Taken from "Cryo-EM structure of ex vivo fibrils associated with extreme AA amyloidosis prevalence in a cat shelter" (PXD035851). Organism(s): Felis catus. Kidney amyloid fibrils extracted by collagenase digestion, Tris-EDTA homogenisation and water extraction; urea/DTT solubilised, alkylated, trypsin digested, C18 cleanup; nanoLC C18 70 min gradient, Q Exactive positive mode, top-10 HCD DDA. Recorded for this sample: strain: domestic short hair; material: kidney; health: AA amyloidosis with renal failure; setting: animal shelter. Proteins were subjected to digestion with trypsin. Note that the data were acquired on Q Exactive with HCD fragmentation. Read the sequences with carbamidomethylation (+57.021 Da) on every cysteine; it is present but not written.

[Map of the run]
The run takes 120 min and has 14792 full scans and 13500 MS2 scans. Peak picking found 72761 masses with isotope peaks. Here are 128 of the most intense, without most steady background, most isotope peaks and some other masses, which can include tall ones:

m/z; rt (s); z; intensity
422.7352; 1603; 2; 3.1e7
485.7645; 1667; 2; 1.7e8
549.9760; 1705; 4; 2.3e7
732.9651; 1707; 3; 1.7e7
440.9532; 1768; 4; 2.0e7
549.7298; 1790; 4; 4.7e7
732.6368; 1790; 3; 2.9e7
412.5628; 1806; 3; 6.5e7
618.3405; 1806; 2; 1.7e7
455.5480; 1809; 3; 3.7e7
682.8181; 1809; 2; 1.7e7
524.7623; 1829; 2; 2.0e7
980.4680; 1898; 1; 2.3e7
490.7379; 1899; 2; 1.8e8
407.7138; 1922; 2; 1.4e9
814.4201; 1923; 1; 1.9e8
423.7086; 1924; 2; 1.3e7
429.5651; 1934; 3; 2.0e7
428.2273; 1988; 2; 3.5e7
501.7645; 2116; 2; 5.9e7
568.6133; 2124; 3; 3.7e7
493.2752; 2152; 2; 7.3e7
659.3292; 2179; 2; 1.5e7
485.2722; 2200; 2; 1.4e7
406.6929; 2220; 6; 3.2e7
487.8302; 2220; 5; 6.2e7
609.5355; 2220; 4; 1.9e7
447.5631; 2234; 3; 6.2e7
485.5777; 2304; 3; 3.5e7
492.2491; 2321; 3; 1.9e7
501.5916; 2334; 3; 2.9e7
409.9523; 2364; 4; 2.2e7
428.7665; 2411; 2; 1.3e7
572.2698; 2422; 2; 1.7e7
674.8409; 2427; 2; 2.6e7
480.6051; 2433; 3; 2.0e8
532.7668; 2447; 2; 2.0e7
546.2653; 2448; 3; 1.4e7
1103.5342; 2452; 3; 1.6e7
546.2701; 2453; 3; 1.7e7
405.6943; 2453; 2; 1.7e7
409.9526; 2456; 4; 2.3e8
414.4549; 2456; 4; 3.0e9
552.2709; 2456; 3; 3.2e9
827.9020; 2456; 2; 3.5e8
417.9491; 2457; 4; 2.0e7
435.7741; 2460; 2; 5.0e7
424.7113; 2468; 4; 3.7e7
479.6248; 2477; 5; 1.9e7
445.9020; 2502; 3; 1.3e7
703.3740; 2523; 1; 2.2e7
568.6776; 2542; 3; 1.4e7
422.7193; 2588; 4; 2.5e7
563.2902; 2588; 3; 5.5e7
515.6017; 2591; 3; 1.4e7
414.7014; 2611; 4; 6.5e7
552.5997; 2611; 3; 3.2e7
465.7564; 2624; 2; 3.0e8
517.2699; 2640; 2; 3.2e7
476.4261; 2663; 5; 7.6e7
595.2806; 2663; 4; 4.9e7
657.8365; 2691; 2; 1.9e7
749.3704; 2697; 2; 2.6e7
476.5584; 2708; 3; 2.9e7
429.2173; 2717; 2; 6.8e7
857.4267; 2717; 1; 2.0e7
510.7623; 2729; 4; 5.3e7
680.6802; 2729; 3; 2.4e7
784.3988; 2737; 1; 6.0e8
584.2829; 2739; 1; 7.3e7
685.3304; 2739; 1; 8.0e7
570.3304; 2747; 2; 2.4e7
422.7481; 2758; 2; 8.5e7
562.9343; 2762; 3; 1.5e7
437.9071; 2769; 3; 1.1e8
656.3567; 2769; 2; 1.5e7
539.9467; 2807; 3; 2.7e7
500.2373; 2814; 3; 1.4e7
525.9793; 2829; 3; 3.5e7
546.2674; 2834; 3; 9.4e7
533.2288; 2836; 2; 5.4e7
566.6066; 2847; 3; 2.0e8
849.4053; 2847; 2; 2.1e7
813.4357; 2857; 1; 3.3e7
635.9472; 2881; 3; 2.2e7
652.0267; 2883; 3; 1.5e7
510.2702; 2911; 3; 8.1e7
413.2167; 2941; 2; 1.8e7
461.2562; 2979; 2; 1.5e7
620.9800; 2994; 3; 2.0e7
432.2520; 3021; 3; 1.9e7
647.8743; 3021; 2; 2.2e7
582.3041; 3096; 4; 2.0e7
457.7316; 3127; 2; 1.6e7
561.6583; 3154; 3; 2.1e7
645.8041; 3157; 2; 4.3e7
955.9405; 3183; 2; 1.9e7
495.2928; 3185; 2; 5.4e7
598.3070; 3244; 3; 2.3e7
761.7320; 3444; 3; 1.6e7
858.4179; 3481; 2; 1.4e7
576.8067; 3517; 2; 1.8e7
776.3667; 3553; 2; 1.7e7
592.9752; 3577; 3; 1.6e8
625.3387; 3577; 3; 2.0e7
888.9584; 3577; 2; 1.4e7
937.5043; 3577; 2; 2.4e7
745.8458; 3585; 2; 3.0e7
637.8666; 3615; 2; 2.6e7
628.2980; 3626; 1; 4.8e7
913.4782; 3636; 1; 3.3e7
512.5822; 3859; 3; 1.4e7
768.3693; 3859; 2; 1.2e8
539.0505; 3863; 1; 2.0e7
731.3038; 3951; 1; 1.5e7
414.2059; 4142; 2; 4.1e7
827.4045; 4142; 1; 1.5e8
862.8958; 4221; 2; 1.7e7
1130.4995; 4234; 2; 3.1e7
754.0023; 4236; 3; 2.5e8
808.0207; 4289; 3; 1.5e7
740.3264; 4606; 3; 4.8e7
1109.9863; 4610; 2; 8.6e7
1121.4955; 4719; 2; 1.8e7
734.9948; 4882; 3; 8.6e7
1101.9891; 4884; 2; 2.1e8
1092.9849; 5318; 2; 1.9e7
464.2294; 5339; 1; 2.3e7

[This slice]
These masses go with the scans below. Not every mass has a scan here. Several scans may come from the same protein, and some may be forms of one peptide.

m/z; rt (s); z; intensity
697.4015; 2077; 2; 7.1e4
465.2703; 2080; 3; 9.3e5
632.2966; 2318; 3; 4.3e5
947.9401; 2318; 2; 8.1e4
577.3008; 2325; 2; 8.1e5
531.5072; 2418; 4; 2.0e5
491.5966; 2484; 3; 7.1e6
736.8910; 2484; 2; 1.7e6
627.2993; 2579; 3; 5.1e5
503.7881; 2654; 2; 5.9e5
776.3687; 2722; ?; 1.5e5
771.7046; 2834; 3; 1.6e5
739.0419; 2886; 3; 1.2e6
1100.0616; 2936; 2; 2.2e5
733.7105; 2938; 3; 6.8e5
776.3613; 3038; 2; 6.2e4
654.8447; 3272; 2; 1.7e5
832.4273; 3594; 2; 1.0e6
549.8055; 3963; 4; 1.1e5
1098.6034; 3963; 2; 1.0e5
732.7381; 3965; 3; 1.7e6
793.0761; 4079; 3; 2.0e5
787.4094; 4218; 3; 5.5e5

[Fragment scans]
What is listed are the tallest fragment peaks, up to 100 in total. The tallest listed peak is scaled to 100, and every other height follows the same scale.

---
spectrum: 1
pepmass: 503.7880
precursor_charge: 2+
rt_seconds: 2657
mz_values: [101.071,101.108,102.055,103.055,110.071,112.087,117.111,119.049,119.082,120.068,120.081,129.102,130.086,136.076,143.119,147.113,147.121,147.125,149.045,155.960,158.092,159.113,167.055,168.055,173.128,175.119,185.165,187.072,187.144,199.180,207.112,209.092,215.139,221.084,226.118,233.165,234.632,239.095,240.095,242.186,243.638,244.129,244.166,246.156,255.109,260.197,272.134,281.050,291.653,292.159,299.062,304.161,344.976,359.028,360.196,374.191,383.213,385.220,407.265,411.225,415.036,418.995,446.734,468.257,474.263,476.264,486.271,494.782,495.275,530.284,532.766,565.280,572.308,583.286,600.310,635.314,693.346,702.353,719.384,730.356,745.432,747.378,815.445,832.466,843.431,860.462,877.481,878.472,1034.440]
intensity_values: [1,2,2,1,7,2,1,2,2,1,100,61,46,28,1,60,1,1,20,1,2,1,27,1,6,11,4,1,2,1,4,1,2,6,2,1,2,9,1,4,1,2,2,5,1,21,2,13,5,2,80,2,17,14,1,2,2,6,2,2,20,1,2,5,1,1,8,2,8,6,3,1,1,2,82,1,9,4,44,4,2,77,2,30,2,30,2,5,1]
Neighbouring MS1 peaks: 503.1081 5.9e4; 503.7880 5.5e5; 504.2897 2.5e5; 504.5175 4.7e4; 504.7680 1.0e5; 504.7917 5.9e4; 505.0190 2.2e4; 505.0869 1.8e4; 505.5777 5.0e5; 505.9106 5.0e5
Peptide: RDLTNFLK, probability 99%
Source protein: Collagen type VI alpha 3 chain (COL6A3, A0ABI7X184)
Explained peaks: 101.108 K immonium, 112.087 R-NH3 immonium, 120.081 F immonium, 129.102 y1-H2O, 130.086 y1-NH3, 147.113 y1, 187.144 int. LT-CO, 215.139 int. LT, 234.632 b4-H2O++, 242.186 y2-H2O, 243.638 b4++, 255.109 b2-NH3, 260.197 y2, 272.134 b2, 291.653 b5-H2O++, 374.191 b6++, 385.220 b3, 407.265 y3, 468.257 b4-H2O, 486.271 b4, 494.782 prec-H2O++, 495.275 prec-NH3++, 583.286 b5-NH3, 600.310 b5, 719.384 a6, 730.356 b6-NH3, 747.378 b6, 832.466 a7, 843.431 b7-NH3, 860.462 b7

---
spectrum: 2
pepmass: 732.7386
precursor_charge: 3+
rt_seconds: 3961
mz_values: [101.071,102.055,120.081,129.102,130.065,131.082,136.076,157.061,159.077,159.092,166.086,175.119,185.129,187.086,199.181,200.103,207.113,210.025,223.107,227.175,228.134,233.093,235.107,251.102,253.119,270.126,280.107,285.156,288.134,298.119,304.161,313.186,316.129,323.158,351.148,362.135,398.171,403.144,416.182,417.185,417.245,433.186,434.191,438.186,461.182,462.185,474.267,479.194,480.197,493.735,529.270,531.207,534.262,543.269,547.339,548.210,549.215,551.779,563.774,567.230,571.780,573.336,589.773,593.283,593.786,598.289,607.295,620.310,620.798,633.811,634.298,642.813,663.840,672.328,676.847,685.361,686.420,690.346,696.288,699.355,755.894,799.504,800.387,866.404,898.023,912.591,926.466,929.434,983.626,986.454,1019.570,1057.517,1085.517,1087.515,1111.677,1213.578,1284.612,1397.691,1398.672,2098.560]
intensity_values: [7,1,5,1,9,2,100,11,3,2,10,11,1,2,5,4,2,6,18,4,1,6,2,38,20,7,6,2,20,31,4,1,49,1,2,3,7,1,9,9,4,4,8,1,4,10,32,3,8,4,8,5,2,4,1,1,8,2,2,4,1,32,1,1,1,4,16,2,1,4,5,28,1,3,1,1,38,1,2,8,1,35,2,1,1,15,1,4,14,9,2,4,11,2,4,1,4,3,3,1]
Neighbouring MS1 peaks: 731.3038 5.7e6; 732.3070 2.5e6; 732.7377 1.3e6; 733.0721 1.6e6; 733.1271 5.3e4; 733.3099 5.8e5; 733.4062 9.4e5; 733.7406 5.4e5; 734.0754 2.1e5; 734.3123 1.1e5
Peptide: ASEDLRQEGVQALILVGLER, probability 99%
Source protein: Collagen type VI alpha 3 chain (COL6A3, A0ABI7X184)
Explained peaks: 101.071 Q immonium, 102.055 E immonium, 131.082 a2, 159.077 b2, 175.119 y1, 285.156 int. GVQ, 304.161 y2, 313.186 int. QAL, 403.144 b4, 417.245 y3, 474.267 y4, 493.735 b9++, 534.262 b10-H2O++, 543.269 b10++, 547.339 y10-H2O++, 573.336 y5, 598.289 b11-H2O++, 607.295 b11++, 633.811 b12-H2O++, 634.298 b12-NH3++, 642.813 b12++, 672.328 b6, 686.420 y6, 690.346 b13-H2O++, 699.355 b13++, 755.894 b14++, 799.504 y7, 800.387 b7, 912.591 y8, 929.434 b8, 983.626 y9, 986.454 b9, 1019.570 y18++, 1085.517 b10, 1111.677 y10, 1213.578 b11, 1284.612 b12, 1397.691 b13

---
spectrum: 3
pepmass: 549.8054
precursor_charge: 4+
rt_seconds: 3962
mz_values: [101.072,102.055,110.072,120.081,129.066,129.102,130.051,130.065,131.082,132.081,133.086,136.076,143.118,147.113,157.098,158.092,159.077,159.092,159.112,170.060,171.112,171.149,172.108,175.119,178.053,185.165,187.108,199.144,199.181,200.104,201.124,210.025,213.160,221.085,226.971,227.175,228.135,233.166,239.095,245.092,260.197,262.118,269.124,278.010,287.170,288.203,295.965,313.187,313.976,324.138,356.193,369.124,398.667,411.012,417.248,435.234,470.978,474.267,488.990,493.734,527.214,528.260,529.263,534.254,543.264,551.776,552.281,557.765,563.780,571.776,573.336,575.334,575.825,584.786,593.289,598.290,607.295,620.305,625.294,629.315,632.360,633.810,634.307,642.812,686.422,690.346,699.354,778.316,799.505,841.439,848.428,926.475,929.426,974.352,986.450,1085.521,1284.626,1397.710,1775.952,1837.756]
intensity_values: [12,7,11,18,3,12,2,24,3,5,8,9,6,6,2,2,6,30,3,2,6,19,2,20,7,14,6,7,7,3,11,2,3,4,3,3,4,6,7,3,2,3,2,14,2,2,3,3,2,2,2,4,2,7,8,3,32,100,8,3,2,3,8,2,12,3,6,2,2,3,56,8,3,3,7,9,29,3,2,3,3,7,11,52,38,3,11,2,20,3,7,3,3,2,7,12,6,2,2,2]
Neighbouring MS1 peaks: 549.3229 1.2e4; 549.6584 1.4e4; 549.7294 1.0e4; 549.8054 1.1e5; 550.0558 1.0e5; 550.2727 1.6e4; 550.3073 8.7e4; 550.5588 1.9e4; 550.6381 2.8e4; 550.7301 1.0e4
The same neutral mass as scan 2, at another charge and at about the same time. Shared peaks include scan 2's b13, b13++, y1, y3, y4, y5, y6 and y7.
Peptide: ASEDLRQEGVQALILVGLER, probability 99%
Source protein: Collagen type VI alpha 3 chain (COL6A3, A0ABI7X184)
Explained peaks: 101.072 Q immonium, 102.055 E immonium, 129.102 int. GV-CO, 131.082 a2, 143.118 int. GL-CO, 157.098 int. GV, 158.092 y1-NH3, 159.077 b2, 171.112 int. GL, 172.108 int. QA-CO, 175.119 y1, 185.165 int. LV-CO, 199.181 int. LI-CO, 200.104 int. QA, 213.160 int. LV, 227.175 int. LI, 228.135 int. VQ, 287.170 y5++, 313.187 int. QAL, 356.193 int. GVQA, 417.248 y3, 474.267 y4, 493.734 b9++, 534.254 b10-H2O++, 543.264 b10++, 573.336 y5, 598.290 b11-H2O++, 607.295 b11++, 633.810 b12-H2O++, 634.307 b12-NH3++, 642.812 b12++, 686.422 y6, 690.346 b13-H2O++, 699.354 b13++, 799.505 y7, 929.426 b8, 986.450 b9, 1085.521 b10, 1284.626 b12, 1397.710 b13

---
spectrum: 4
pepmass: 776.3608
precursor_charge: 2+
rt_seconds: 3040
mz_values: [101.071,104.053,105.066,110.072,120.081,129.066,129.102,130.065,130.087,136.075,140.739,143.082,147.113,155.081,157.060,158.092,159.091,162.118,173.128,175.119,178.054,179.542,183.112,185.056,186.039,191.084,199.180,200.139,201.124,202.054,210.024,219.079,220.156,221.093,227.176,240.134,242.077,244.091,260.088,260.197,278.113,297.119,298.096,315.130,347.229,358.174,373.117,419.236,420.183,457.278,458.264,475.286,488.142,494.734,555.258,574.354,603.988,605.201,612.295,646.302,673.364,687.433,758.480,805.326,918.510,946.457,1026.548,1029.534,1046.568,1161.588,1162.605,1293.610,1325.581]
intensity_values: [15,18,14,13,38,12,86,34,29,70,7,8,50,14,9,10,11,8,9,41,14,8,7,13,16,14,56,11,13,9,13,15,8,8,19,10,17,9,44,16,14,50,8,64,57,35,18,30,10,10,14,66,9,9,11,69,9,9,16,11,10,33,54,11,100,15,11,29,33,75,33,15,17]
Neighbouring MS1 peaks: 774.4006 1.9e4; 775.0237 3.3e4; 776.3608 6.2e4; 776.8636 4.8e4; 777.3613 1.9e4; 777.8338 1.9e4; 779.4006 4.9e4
Peptide: GDSMDQCALVQSIK, probability 99%
Source protein: Collagen type VI alpha 3 chain (COL6A3, A0ABI7X184)
Explained peaks: 101.071 Q immonium, 104.053 M immonium, 129.102 y1-H2O, 130.087 y1-NH3, 147.113 y1, 173.128 int. SI-CO, 183.112 int. SI-H2O, 191.084 int. SM-CO, 201.124 int. SI, 219.079 int. SM, 242.077 b3-H2O, 244.091 int. DQ, 260.088 b3, 260.197 y2, 347.229 y3, 373.117 b4-H2O, 457.278 y4-H2O, 458.264 y4-NH3, 475.286 y4, 488.142 b5-H2O, 574.354 y5, 687.433 y6, 758.480 y7, 918.510 y8, 1029.534 y9-NH3, 1046.568 y9, 1161.588 y10

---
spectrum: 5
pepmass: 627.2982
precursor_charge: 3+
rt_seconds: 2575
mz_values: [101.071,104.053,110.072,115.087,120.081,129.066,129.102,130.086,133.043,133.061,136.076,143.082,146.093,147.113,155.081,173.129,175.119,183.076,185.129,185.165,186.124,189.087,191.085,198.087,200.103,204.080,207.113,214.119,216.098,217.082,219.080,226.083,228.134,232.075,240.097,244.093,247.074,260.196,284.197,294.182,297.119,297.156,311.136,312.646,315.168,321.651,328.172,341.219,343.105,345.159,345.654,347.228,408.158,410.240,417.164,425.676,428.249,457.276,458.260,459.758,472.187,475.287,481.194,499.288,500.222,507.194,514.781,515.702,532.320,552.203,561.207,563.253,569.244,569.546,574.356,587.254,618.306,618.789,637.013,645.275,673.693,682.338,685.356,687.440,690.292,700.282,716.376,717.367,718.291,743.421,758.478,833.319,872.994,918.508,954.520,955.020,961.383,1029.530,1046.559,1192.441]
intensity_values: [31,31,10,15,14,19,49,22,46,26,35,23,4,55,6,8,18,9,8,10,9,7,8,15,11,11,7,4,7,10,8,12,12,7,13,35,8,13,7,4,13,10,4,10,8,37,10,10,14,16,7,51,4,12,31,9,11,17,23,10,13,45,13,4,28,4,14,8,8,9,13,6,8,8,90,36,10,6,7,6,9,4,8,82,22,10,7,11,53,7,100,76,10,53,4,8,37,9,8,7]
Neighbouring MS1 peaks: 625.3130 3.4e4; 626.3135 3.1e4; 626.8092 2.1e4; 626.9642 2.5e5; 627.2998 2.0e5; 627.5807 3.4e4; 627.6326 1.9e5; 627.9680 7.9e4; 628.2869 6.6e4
Peptide: GNRGDSMDQCALVQSIK via the M+1 peak, probability 99%
Source protein: Collagen type VI alpha 3 chain (COL6A3, A0ABI7X184)
Explained peaks: 101.071 Q immonium, 104.053 M immonium, 129.102 y1-H2O, 130.086 y1-NH3, 133.043 C(cam) immonium, 147.113 y1, 185.129 int. AL, 191.085 int. SM-CO, 198.087 int. QS-H2O, 204.080 int. CA-CO, 216.098 int. QS, 219.080 int. SM, 228.134 int. VQ, 232.075 int. CA, 244.093 int. DQ, 247.074 int. MD, 260.196 y2, 284.197 int. ALV, 297.156 int. VQS-H2O, 315.168 int. VQS, 328.172 b3, 341.219 int. LVQ, 345.159 int. CAL, 347.228 y3, 408.158 b8-H2O++, 417.164 b8++, 428.249 int. LVQS, 457.276 y4-H2O, 458.260 y4-NH3, 459.758 y8++, 472.187 b9-H2O++, 475.287 y4, 481.194 b9++, 500.222 b5, 514.781 y9-H2O++, 552.203 b10-H2O++, 561.207 b10++, 569.244 b6-H2O, 574.356 y5, 587.254 b6, 687.440 y6, 700.282 b7-H2O, 718.291 b7, 758.478 y7, 833.319 b8, 918.508 y8, 961.383 b9, 1029.530 y9-NH3, 1046.559 y9, 1192.441 b11

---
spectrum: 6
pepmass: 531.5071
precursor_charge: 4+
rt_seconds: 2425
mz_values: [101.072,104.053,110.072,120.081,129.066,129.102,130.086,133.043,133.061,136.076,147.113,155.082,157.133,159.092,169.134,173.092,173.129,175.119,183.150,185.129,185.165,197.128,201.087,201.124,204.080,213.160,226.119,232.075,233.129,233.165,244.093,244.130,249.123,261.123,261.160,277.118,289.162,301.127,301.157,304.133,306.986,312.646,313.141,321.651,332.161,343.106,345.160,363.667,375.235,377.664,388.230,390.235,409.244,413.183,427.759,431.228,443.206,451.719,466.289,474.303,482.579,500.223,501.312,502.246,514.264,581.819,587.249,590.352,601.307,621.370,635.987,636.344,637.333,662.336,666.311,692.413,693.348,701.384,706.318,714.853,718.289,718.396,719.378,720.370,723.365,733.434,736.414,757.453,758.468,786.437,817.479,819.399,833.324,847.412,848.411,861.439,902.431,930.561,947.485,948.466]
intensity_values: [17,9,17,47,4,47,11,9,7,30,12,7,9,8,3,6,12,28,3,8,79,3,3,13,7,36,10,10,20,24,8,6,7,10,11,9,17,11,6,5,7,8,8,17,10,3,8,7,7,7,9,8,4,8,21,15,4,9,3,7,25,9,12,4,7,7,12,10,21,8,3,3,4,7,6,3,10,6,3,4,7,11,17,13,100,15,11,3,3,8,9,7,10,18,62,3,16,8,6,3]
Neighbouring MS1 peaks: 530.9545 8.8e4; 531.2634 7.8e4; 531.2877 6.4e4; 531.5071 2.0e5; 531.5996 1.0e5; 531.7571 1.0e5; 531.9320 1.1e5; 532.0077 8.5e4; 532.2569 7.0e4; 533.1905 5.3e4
Peptide: GNRGDSMDQCALVQSIKDK via the M+1 peak, probability 90%
Source protein: Collagen type VI alpha 3 chain (COL6A3, A0ABI7X184)
Explained peaks: 101.072 Q immonium, 104.053 M immonium, 129.102 y1-H2O, 130.086 y1-NH3, 133.043 C(cam) immonium, 147.113 y1, 244.130 y2-H2O, 390.235 y3, 409.244 y7++, 500.223 b5, 501.312 y9++, 587.249 b6, 590.352 y5, 636.344 y11-H2O++, 701.384 y6-NH3, 718.289 b7, 718.396 y6, 817.479 y7, 833.324 b8, 930.561 y8

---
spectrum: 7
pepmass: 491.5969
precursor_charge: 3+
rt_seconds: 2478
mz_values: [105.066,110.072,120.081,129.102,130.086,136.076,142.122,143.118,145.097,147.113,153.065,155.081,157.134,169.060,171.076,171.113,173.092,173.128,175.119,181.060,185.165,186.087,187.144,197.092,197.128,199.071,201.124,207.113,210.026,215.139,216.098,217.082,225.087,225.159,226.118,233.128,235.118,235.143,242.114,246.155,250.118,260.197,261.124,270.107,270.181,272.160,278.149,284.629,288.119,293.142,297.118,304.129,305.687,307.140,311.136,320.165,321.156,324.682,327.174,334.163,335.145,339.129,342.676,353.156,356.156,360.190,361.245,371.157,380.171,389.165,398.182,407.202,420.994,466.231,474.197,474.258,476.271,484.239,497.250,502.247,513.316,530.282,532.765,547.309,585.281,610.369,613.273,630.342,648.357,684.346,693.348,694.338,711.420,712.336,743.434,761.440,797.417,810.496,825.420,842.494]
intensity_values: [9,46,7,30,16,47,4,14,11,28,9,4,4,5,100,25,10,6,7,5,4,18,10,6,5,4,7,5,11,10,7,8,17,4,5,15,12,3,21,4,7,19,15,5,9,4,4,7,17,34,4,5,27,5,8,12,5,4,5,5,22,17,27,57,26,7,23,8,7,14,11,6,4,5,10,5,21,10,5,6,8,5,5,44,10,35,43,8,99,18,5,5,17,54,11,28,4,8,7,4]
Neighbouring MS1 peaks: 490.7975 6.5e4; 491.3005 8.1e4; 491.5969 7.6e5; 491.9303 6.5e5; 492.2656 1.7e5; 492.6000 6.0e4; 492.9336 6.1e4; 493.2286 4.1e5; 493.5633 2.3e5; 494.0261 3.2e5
Peptide: SQHPYVLTADTLK, probability 99%
Source protein: Collagen type VI alpha 3 chain (COL6A3, A0ABI7X184)
Explained peaks: 110.072 H immonium, 129.102 y1-H2O, 130.086 y1-NH3, 136.076 Y immonium, 145.097 int. TA-CO, 147.113 y1, 155.081 int. TA-H2O, 173.092 int. TA, 187.144 int. LT-CO, 197.128 int. LT-H2O, 199.071 b2-NH3, 215.139 int. LT, 216.098 b2, 217.082 int. DT, 233.128 int. PY-CO, 235.118 int. HP, 260.197 y2, 261.124 int. PY, 270.107 int. TAD-H2O, 288.119 int. TAD, 307.140 b5++, 324.682 y6++, 335.145 b3-H2O, 353.156 b3, 360.190 int. PYV, 361.245 y3, 389.165 int. TADT, 398.182 int. HPY, 476.271 y4, 497.250 int. HPYV, 530.282 y5-NH3, 547.309 y5, 585.281 a5, 613.273 b5, 630.342 y6-H2O, 648.357 y6, 684.346 a6, 694.338 b6-H2O, 712.336 b6, 743.434 y7-H2O, 761.440 y7, 825.420 b7, 842.494 y8-H2O

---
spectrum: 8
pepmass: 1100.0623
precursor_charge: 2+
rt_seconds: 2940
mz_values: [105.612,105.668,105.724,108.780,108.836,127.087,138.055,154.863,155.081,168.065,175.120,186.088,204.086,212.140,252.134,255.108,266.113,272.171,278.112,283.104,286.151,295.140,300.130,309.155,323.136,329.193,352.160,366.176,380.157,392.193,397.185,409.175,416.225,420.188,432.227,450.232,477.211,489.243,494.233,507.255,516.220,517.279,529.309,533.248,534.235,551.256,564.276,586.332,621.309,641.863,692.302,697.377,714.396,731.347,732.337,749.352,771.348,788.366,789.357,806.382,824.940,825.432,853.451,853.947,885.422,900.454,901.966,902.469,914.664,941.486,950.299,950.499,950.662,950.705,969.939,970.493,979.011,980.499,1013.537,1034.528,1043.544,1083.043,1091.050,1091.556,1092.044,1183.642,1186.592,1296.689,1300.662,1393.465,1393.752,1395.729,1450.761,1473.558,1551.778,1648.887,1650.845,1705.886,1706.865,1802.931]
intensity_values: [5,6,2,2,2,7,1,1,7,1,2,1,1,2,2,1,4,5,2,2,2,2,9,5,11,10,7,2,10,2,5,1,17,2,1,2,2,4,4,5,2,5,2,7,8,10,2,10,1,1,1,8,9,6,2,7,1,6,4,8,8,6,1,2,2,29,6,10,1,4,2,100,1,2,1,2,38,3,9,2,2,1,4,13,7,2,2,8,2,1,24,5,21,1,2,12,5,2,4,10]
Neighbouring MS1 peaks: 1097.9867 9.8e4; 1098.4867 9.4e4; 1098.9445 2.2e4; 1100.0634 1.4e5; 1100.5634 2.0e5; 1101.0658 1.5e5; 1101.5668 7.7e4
Peptide: GGQGPPGPTGPP[Oxidation]GLIGEQGISGPR, probability 90%
Source protein: Collagen type VI alpha 3 chain (COL6A3, A0ABI7X184)
Explained peaks: 127.087 int. GP-CO, 155.081 int. GP, 175.120 y1, 186.088 int. GQ, 252.134 int. GPP, 272.171 y2, 283.104 b4-NH3, 300.130 b4, 309.155 int. GPPG, 329.193 y3, 380.157 b5-NH3, 397.185 b5, 416.225 y4, 450.232 int. PPGPT, 477.211 b6-NH3, 494.233 b6, 507.255 int. PPGPTG, 529.309 y5, 533.248 b7-H2O, 534.235 b7-NH3, 551.256 b7, 586.332 y6, 697.377 y14++, 714.396 y7, 731.347 b9-H2O, 732.337 b9-NH3, 749.352 b9, 788.366 b10-H2O, 789.357 b10-NH3, 806.382 b10, 824.940 y17++, 825.432 y8-H2O, 853.451 y18++, 853.947 y18++ 13C, 885.422 b11-H2O, 900.454 y9, 901.966 y19++, 902.469 y19++ 13C, 941.486 y20-H2O++, 950.499 y20++, 970.493 y21-NH3++, 979.011 y21++, 1013.537 y10, 1034.528 y22-NH3++, 1091.050 prec-H2O++, 1091.556 prec-NH3++, 1183.642 y12, 1186.592 b14, 1296.689 y13, 1393.752 y14, 1450.761 y15, 1648.887 y17, 1705.886 y18, 1802.931 y19

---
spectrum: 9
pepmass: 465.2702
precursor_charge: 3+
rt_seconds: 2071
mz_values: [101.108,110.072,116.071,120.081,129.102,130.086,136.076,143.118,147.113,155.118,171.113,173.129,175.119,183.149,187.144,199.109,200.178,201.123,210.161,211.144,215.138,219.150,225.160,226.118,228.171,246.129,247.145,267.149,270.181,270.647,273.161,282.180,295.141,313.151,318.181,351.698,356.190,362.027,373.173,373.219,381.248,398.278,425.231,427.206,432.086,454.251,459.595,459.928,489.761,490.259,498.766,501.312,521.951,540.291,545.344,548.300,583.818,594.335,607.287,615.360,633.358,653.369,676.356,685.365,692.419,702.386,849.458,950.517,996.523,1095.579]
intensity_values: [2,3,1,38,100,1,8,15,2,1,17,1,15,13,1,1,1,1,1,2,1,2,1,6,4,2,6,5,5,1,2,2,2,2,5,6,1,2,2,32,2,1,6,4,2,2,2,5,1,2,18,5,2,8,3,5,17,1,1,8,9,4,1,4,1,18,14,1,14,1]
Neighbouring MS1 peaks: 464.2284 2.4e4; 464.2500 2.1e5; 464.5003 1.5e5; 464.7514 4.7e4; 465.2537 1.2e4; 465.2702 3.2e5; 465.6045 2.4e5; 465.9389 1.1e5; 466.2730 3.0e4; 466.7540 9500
Peptide: KVAVFFSNKPTR, probability 99%
Source protein: Collagen type VI alpha 3 chain (COL6A3, A0ABI7X184)
Explained peaks: 101.108 a1, 120.081 F immonium, 143.118 int. VA-CO, 171.113 int. VA, 175.119 y1, 199.109 int. PT, 200.178 a2, 210.161 b2-H2O, 211.144 b2-NH3, 219.150 int. VF-CO, 228.171 b2, 247.145 int. VF, 270.181 int. VAV, 282.180 b3-NH3, 318.181 int. AVF, 351.698 y6++, 356.190 y3-NH3, 373.219 y3, 381.248 b4-NH3, 398.278 b4, 425.231 y7++, 459.595 prec-NH3+++, 489.761 y8-H2O++, 498.766 y8++, 501.312 y4, 545.344 b5, 548.300 y9++, 583.818 y10++, 615.360 y5, 633.358 y11++, 685.365 y6-NH3, 692.419 b6, 702.386 y6, 849.458 y7, 996.523 y8

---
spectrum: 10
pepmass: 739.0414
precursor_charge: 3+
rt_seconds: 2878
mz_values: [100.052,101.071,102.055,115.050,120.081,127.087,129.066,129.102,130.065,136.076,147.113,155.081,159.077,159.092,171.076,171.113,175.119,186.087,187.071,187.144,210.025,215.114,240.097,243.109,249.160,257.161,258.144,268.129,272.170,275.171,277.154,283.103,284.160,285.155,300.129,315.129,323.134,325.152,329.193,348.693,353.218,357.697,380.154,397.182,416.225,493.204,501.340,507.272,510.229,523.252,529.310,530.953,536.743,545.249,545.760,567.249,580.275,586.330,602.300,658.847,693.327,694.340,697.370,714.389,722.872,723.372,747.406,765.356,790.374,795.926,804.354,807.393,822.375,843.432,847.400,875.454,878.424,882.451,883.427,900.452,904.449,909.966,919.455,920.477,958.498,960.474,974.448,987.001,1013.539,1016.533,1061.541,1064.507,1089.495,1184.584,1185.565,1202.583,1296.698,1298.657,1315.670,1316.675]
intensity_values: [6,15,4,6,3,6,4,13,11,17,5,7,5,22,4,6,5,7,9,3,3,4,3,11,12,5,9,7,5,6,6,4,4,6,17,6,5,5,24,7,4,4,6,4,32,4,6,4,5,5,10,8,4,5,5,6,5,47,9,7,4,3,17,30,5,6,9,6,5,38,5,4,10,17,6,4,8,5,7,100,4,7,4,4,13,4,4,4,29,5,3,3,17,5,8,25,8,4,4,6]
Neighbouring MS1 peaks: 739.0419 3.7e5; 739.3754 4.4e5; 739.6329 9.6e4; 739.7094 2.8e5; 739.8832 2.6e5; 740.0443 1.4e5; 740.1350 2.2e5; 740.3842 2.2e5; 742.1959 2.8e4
Against scan 8, this peptide measures about 15.99 Da heavier. Recurring here: that scan's y4, y5, y6, y7, y9, y10, y13 and y14++. Shifted by that mass: scan 8's b6 to 510.229, b7 to 567.249, b9 to 765.356, b10 to 822.375, b14 to 1202.583.
Peptide: GGQGPP[Oxidation]GPTGPP[Oxidation]GLIGEQGISGPR, probability 75%
Source protein: Collagen type VI alpha 3 chain (COL6A3, A0ABI7X184), if the peptide is right
Explained peaks: 101.071 Q immonium, 102.055 E immonium, 115.050 b2, 127.087 int. GP-CO, 155.081 int. GP, 159.077 int. TG, 171.076 int. P[Oxidation]G, 171.113 int. GL, 175.119 y1, 186.087 int. GQ, 187.071 int. GE, 215.114 a3, 243.109 b3, 258.144 int. GIS, 268.129 int. GPP[Oxidation], 272.170 y2, 283.103 b4-NH3, 284.160 int. P[Oxidation]GL, 285.155 y6-NH3++, 300.129 b4, 315.129 int. GEQ, 325.152 int. GPP[Oxidation]G, 329.193 y3, 348.693 y7-H2O++, 357.697 y7++, 380.154 b5-NH3, 397.182 b5, 416.225 y4, 493.204 b6-NH3, 507.272 y10++, 510.229 b6, 523.252 int. PP[Oxidation]GPTG, 529.310 y5, 567.249 b7, 586.330 y6, 697.370 y14++, 714.389 y7, 765.356 b9, 804.354 b10-H2O, 822.375 b10, 843.432 y8, 882.451 y9-H2O, 883.427 y9-NH3, 900.452 y9, 909.966 y19++, 958.498 y20++, 987.001 y21++, 1013.539 y10, 1089.495 b13, 1184.584 b14-H2O, 1185.565 b14-NH3, 1202.583 b14, 1296.698 y13, 1298.657 b15-NH3, 1315.670 b15, 1316.675 b15 13C

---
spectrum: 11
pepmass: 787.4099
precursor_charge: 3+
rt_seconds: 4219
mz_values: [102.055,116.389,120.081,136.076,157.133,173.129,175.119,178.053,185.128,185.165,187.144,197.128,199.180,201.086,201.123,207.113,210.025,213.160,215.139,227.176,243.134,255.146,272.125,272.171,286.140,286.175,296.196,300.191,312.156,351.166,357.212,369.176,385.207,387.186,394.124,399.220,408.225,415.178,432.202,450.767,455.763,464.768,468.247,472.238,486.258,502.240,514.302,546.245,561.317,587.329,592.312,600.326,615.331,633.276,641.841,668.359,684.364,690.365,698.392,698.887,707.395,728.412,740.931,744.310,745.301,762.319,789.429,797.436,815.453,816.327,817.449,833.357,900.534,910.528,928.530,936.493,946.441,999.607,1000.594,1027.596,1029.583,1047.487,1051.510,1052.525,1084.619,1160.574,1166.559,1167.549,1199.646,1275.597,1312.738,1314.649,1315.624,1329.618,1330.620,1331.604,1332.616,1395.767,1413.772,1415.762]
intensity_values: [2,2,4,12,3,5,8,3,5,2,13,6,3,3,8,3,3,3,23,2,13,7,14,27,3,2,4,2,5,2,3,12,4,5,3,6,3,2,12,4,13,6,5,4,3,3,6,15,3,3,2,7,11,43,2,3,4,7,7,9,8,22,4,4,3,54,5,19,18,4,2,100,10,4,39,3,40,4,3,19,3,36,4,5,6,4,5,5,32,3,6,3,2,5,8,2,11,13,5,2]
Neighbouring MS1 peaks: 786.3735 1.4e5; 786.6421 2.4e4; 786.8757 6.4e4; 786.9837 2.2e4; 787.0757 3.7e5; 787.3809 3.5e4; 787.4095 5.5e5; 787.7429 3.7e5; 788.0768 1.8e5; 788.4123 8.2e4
Peptide: MRDVLLSIVGDLTIAESNCPR via the M+1 peak, probability 99%
Source protein: Collagen type VI alpha 3 chain (COL6A3, A0ABI7X184)
Explained peaks: 102.055 E immonium, 157.133 int. IA-CO, 173.129 int. LS-CO, 175.119 y1, 185.128 int. IA, 185.165 int. VL-CO, 187.144 int. LT-CO, 197.128 int. LT-H2O, 199.180 int. LL-CO, 201.086 int. AE, 201.123 int. LS, 213.160 int. VL, 215.139 int. LT, 227.176 int. LL, 255.146 y2-NH3, 272.125 int. VGD, 272.171 y2, 286.140 int. GDL, 286.175 int. TIA, 300.191 int. SIV, 357.212 int. SIVG, 385.207 int. IVGD, 387.186 int. GDLT, 399.220 b7-H2O++, 408.225 b7++, 415.178 y3-NH3, 432.202 y3, 455.763 b8-H2O++, 464.768 b8++, 502.240 b4, 514.302 b9++, 546.245 y4, 587.329 a5, 600.326 b11++, 615.331 b5, 633.276 y5, 698.392 b13-H2O++, 698.887 b13-H2O++ 13C, 707.395 b13++, 728.412 b6, 744.310 y6-H2O, 762.319 y6, 797.436 b7-H2O, 816.327 y7-NH3, 833.357 y7, 900.534 a8, 928.530 b8, 946.441 y8, 999.607 a9, 1027.596 b9, 1047.487 y9, 1084.619 b10, 1160.574 y10, 1199.646 b11, 1275.597 y11, 1312.738 b12, 1332.616 y12, 1395.767 b13-H2O, 1413.772 b13

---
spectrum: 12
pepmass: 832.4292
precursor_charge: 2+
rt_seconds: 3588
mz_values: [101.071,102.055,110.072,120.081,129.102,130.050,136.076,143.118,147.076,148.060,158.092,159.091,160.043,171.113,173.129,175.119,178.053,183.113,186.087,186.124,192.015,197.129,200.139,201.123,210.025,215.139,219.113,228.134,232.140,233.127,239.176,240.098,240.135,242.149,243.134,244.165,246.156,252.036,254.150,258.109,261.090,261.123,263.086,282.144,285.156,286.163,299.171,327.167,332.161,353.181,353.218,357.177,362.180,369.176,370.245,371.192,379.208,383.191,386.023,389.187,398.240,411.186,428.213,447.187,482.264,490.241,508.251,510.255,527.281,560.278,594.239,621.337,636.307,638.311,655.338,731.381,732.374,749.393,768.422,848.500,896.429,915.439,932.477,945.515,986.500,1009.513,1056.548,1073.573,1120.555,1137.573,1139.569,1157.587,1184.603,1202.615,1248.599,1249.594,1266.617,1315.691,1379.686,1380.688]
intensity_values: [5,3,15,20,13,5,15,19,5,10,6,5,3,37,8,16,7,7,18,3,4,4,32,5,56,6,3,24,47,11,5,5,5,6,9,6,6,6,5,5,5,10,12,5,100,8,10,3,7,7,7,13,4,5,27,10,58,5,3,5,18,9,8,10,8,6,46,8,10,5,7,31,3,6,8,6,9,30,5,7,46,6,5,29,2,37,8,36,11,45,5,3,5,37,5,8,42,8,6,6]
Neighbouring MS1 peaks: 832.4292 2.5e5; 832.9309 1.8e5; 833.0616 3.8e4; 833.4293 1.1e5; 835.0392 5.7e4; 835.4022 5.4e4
Peptide: VANLEQLM[Oxidation]QLEFGR, probability 99%
Source protein: Collagen type VI alpha 3 chain (COL6A3, A0ABI7X184)
Explained peaks: 101.071 Q immonium, 102.055 E immonium, 120.081 F immonium, 143.118 a2, 158.092 y1-NH3, 171.113 b2, 175.119 y1, 186.087 int. AN, 200.139 int. NL-CO, 215.139 int. LE-CO, 228.134 int. NL, 232.140 y2, 240.098 int. EQ-H2O, 242.149 int. QL, 243.134 int. LE, 258.109 int. EQ, 285.156 b3, 299.171 int. ANL, 353.181 int. LEQ-H2O, 357.177 int. NLE, 362.180 y3-NH3, 370.245 a4, 371.192 int. LEQ, 379.208 y3, 389.187 int. QLM[Oxidation], 398.240 b4, 428.213 int. ANLE, 490.241 y4-H2O, 508.251 y4, 510.255 b5-NH3, 527.281 b5, 621.337 y5, 638.311 b6-NH3, 655.338 b6, 731.381 y6-H2O, 749.393 y6, 768.422 b7, 896.429 y7, 945.515 y8-CH4SO, 1009.513 y8, 1073.573 y9-CH4SO, 1120.555 y9-NH3, 1137.573 y9, 1139.569 b10-NH3, 1202.615 y10-CH4SO, 1248.599 y10-H2O, 1249.594 y10-NH3, 1266.617 y10, 1315.691 y11-CH4SO, 1379.686 y11, 1380.688 y11 13C

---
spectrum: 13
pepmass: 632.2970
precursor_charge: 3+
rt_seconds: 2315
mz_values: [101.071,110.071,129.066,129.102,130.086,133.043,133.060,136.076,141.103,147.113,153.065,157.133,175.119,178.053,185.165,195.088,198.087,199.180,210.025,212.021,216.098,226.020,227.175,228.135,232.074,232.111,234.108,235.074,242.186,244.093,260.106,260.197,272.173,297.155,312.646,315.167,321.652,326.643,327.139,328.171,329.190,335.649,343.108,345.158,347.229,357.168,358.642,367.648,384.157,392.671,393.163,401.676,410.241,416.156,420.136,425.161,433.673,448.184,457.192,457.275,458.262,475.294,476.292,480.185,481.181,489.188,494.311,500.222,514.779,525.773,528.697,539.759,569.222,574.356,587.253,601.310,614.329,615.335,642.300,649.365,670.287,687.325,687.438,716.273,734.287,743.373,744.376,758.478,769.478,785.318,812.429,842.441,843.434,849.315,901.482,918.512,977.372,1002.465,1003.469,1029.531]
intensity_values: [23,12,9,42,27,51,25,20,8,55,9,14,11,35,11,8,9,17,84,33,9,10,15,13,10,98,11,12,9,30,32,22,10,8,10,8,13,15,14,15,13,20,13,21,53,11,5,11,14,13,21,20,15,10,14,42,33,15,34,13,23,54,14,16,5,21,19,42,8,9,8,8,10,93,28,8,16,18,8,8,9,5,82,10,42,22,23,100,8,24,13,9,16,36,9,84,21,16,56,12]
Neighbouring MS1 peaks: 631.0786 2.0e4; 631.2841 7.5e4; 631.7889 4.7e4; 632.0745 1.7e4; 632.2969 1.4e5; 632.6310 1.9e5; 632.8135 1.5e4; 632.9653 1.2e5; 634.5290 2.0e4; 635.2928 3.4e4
Compared with scan 4, the neutral mass is about 343.16 Da heavier. Recurring here: that scan's y1, y2, y3, y5, y6, y7 and y8.
Peptide: GNRGDSM[Oxidation]DQCALVQSIK, probability 99%
Source protein: Collagen type VI alpha 3 chain (COL6A3, A0ABI7X184)
Explained peaks: 101.071 Q immonium, 129.102 y1-H2O, 130.086 y1-NH3, 133.043 C(cam) immonium, 147.113 y1, 198.087 int. QS-H2O, 216.098 int. QS, 228.135 int. VQ, 232.074 int. CA, 235.074 int. SM[Oxidation], 242.186 y2-H2O, 244.093 int. DQ, 260.197 y2, 297.155 int. VQS-H2O, 315.167 int. VQS, 328.171 b3, 345.158 int. CAL, 347.229 y3, 358.642 b7-H2O++, 367.648 b7++, 416.156 b8-H2O++, 425.161 b8++, 457.275 y4-H2O, 458.262 y4-NH3, 480.185 b9-H2O++, 489.188 b9++, 500.222 b5, 514.779 y9-H2O++, 574.356 y5, 587.253 b6, 670.287 b7-CH4SO, 687.438 y6, 716.273 b7-H2O, 734.287 b7, 758.478 y7, 785.318 b8-CH4SO, 849.315 b8, 901.482 y8-NH3, 918.512 y8, 977.372 b9, 1029.531 y9-NH3

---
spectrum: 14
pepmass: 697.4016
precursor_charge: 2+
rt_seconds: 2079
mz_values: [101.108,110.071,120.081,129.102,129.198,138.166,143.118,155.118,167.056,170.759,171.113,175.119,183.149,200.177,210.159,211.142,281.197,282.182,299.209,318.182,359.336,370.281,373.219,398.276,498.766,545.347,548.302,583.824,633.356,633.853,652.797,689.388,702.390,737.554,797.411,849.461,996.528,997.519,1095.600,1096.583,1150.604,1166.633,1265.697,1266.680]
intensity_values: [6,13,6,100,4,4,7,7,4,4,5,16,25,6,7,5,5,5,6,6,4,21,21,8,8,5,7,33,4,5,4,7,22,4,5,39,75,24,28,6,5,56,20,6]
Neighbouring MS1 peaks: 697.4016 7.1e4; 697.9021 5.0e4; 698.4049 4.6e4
The same neutral mass as scan 9, in a different charge state and at about the same time. Shared peaks include that scan's y3, y6, y7, y8, y8++, y9++, y10++ and y11++.
Peptide: KVAVFFSNKPTR, probability 99%
Source protein: Collagen type VI alpha 3 chain (COL6A3, A0ABI7X184)
Explained peaks: 101.108 a1, 120.081 F immonium, 143.118 int. VA-CO, 171.113 int. VA, 175.119 y1, 200.177 a2, 210.159 b2-H2O, 211.142 b2-NH3, 281.197 b3-H2O, 282.182 b3-NH3, 299.209 b3, 318.182 int. AVF, 370.281 a4, 373.219 y3, 398.276 b4, 498.766 y8++, 545.347 b5, 548.302 y9++, 583.824 y10++, 633.356 y11++, 633.853 y11++ 13C, 702.390 y6, 849.461 y7, 996.528 y8, 1095.600 y9, 1166.633 y10, 1265.697 y11

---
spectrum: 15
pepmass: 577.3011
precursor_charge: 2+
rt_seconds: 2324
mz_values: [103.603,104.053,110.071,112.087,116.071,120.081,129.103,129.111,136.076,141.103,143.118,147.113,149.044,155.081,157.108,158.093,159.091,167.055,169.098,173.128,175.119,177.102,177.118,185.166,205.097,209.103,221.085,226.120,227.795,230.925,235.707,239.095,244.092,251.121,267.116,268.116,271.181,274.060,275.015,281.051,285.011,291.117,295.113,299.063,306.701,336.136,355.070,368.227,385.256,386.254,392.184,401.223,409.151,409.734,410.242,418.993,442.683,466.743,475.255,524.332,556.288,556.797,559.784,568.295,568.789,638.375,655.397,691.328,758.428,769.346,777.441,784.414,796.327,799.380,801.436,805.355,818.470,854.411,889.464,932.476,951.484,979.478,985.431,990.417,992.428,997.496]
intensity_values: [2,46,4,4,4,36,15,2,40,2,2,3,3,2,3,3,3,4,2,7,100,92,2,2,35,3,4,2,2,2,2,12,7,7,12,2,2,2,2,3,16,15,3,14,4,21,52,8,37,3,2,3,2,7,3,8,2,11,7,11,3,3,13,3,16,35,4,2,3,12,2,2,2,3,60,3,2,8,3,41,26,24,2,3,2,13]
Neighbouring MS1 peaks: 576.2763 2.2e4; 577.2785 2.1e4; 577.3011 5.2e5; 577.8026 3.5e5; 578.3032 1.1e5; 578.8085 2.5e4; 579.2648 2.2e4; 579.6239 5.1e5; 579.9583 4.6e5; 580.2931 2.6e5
Peptide: GFMYNRPLR, probability 99%
Source protein: Collagen type VI alpha 3 chain (COL6A3, A0ABI7X184)
Explained peaks: 104.053 M immonium, 112.087 R-NH3 immonium, 120.081 F immonium, 136.076 Y immonium, 157.108 y1-H2O, 158.093 y1-NH3, 175.119 y1, 177.102 a2, 205.097 b2, 267.116 int. MY-CO, 271.181 y4++, 295.113 int. MY, 336.136 b3, 368.227 y3-NH3, 385.256 y3, 401.223 y6-NH3++, 409.151 int. MYN, 409.734 y6++, 466.743 y7-NH3++, 475.255 y7++, 524.332 y4-NH3, 568.295 prec-H2O++, 568.789 prec-NH3++, 638.375 y5-NH3, 655.397 y5, 769.346 b6, 801.436 y6-NH3, 818.470 y6, 932.476 y7-NH3, 951.484 a8, 979.478 b8

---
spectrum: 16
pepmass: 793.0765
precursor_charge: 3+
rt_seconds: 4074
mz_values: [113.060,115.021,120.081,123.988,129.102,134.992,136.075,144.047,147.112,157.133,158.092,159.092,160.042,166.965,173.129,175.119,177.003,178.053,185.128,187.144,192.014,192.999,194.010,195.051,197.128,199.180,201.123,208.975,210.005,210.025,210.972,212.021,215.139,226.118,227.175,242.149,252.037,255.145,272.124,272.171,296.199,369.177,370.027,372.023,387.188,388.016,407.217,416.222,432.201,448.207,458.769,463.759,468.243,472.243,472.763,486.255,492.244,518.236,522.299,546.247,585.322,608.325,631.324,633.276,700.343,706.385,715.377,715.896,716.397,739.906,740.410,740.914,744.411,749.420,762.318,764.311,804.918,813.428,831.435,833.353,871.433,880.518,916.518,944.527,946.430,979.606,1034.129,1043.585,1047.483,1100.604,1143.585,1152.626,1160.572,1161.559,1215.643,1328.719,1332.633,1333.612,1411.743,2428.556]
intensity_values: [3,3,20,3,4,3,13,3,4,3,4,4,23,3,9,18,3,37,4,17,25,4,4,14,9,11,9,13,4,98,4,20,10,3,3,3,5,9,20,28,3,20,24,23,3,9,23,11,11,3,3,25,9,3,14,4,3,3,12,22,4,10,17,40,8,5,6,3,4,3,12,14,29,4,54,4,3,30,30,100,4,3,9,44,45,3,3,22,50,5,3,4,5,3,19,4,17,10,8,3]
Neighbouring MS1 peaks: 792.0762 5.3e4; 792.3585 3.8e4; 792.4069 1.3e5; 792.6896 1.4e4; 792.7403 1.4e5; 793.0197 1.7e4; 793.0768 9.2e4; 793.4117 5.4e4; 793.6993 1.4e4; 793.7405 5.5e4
Peptide: M[Oxidation]RDVLLSIVGDLTIAESNCPR via the M+2 peak, probability 99%
Source protein: Collagen type VI alpha 3 chain (COL6A3, A0ABI7X184)
Explained peaks: 157.133 int. IA-CO, 158.092 y1-NH3, 173.129 int. LS-CO, 175.119 y1, 185.128 int. IA, 187.144 int. LT-CO, 197.128 int. LT-H2O, 199.180 int. LL-CO, 201.123 int. LS, 215.139 int. LT, 227.175 int. LL, 255.145 y2-NH3, 272.124 int. VGD, 272.171 y2, 387.188 int. GDLT, 407.217 b7-H2O++, 416.222 b7++, 432.201 y3, 463.759 b8-H2O++, 472.763 b8++, 518.236 b4, 522.299 b9++, 546.247 y4, 608.325 b11++, 631.324 b5, 633.276 y5, 706.385 b13-H2O++, 715.377 b13++, 744.411 b6, 762.318 y6, 813.428 b7-H2O, 831.435 b7, 833.353 y7, 880.518 b8-CH4SO, 944.527 b8, 946.430 y8, 1043.585 b9, 1047.483 y9, 1100.604 b10, 1160.572 y10, 1215.643 b11, 1328.719 b12, 1332.633 y12, 1411.743 b13-H2O

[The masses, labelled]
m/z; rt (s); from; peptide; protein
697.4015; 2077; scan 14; KVAVFFSNKPTR; COL6A3
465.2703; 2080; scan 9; KVAVFFSNKPTR; COL6A3
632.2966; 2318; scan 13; GNRGDSM[Oxidation]DQCALVQSIK; COL6A3
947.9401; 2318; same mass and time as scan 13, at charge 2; GNRGDSM[Oxidation]DQCALVQSIK; COL6A3
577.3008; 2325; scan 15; GFMYNRPLR; COL6A3
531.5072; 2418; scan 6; GNRGDSMDQCALVQSIKDK via the M+1 peak; COL6A3
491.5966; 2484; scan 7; SQHPYVLTADTLK; COL6A3
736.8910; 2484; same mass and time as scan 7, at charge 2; SQHPYVLTADTLK; COL6A3
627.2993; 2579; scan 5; GNRGDSMDQCALVQSIK via the M+1 peak; COL6A3
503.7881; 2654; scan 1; RDLTNFLK; COL6A3
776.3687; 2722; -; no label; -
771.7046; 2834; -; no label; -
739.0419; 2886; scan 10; GGQGPP[Oxidation]GPTGPP[Oxidation]GLIGEQGISGPR (uncertain); COL6A3, if the peptide is right
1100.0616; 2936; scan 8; GGQGPPGPTGPP[Oxidation]GLIGEQGISGPR; COL6A3
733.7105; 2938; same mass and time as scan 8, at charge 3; GGQGPPGPTGPP[Oxidation]GLIGEQGISGPR; COL6A3
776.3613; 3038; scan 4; GDSMDQCALVQSIK; COL6A3
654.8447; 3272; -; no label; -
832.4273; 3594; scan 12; VANLEQLM[Oxidation]QLEFGR; COL6A3
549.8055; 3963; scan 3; ASEDLRQEGVQALILVGLER; COL6A3
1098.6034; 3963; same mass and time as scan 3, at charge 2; ASEDLRQEGVQALILVGLER; COL6A3
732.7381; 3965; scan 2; ASEDLRQEGVQALILVGLER; COL6A3
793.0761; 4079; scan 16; M[Oxidation]RDVLLSIVGDLTIAESNCPR via the M+2 peak; COL6A3
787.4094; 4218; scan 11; MRDVLLSIVGDLTIAESNCPR via the M+1 peak; COL6A3

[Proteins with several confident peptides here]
- Scans 1, 2, 3, 4, 5, 6, 7, 8, 9, 11, 12, 13, 14, 15 and 16: 11 peptides of Collagen type VI alpha 3 chain (COL6A3, A0ABI7X184). These scans cover residues 1713-1725, 1759-1801, 2022-2045, 2162-2180, 2215-2235, 2304-2315 and 2366-2373 of its 2972 residues. Scan 10 may belong here too.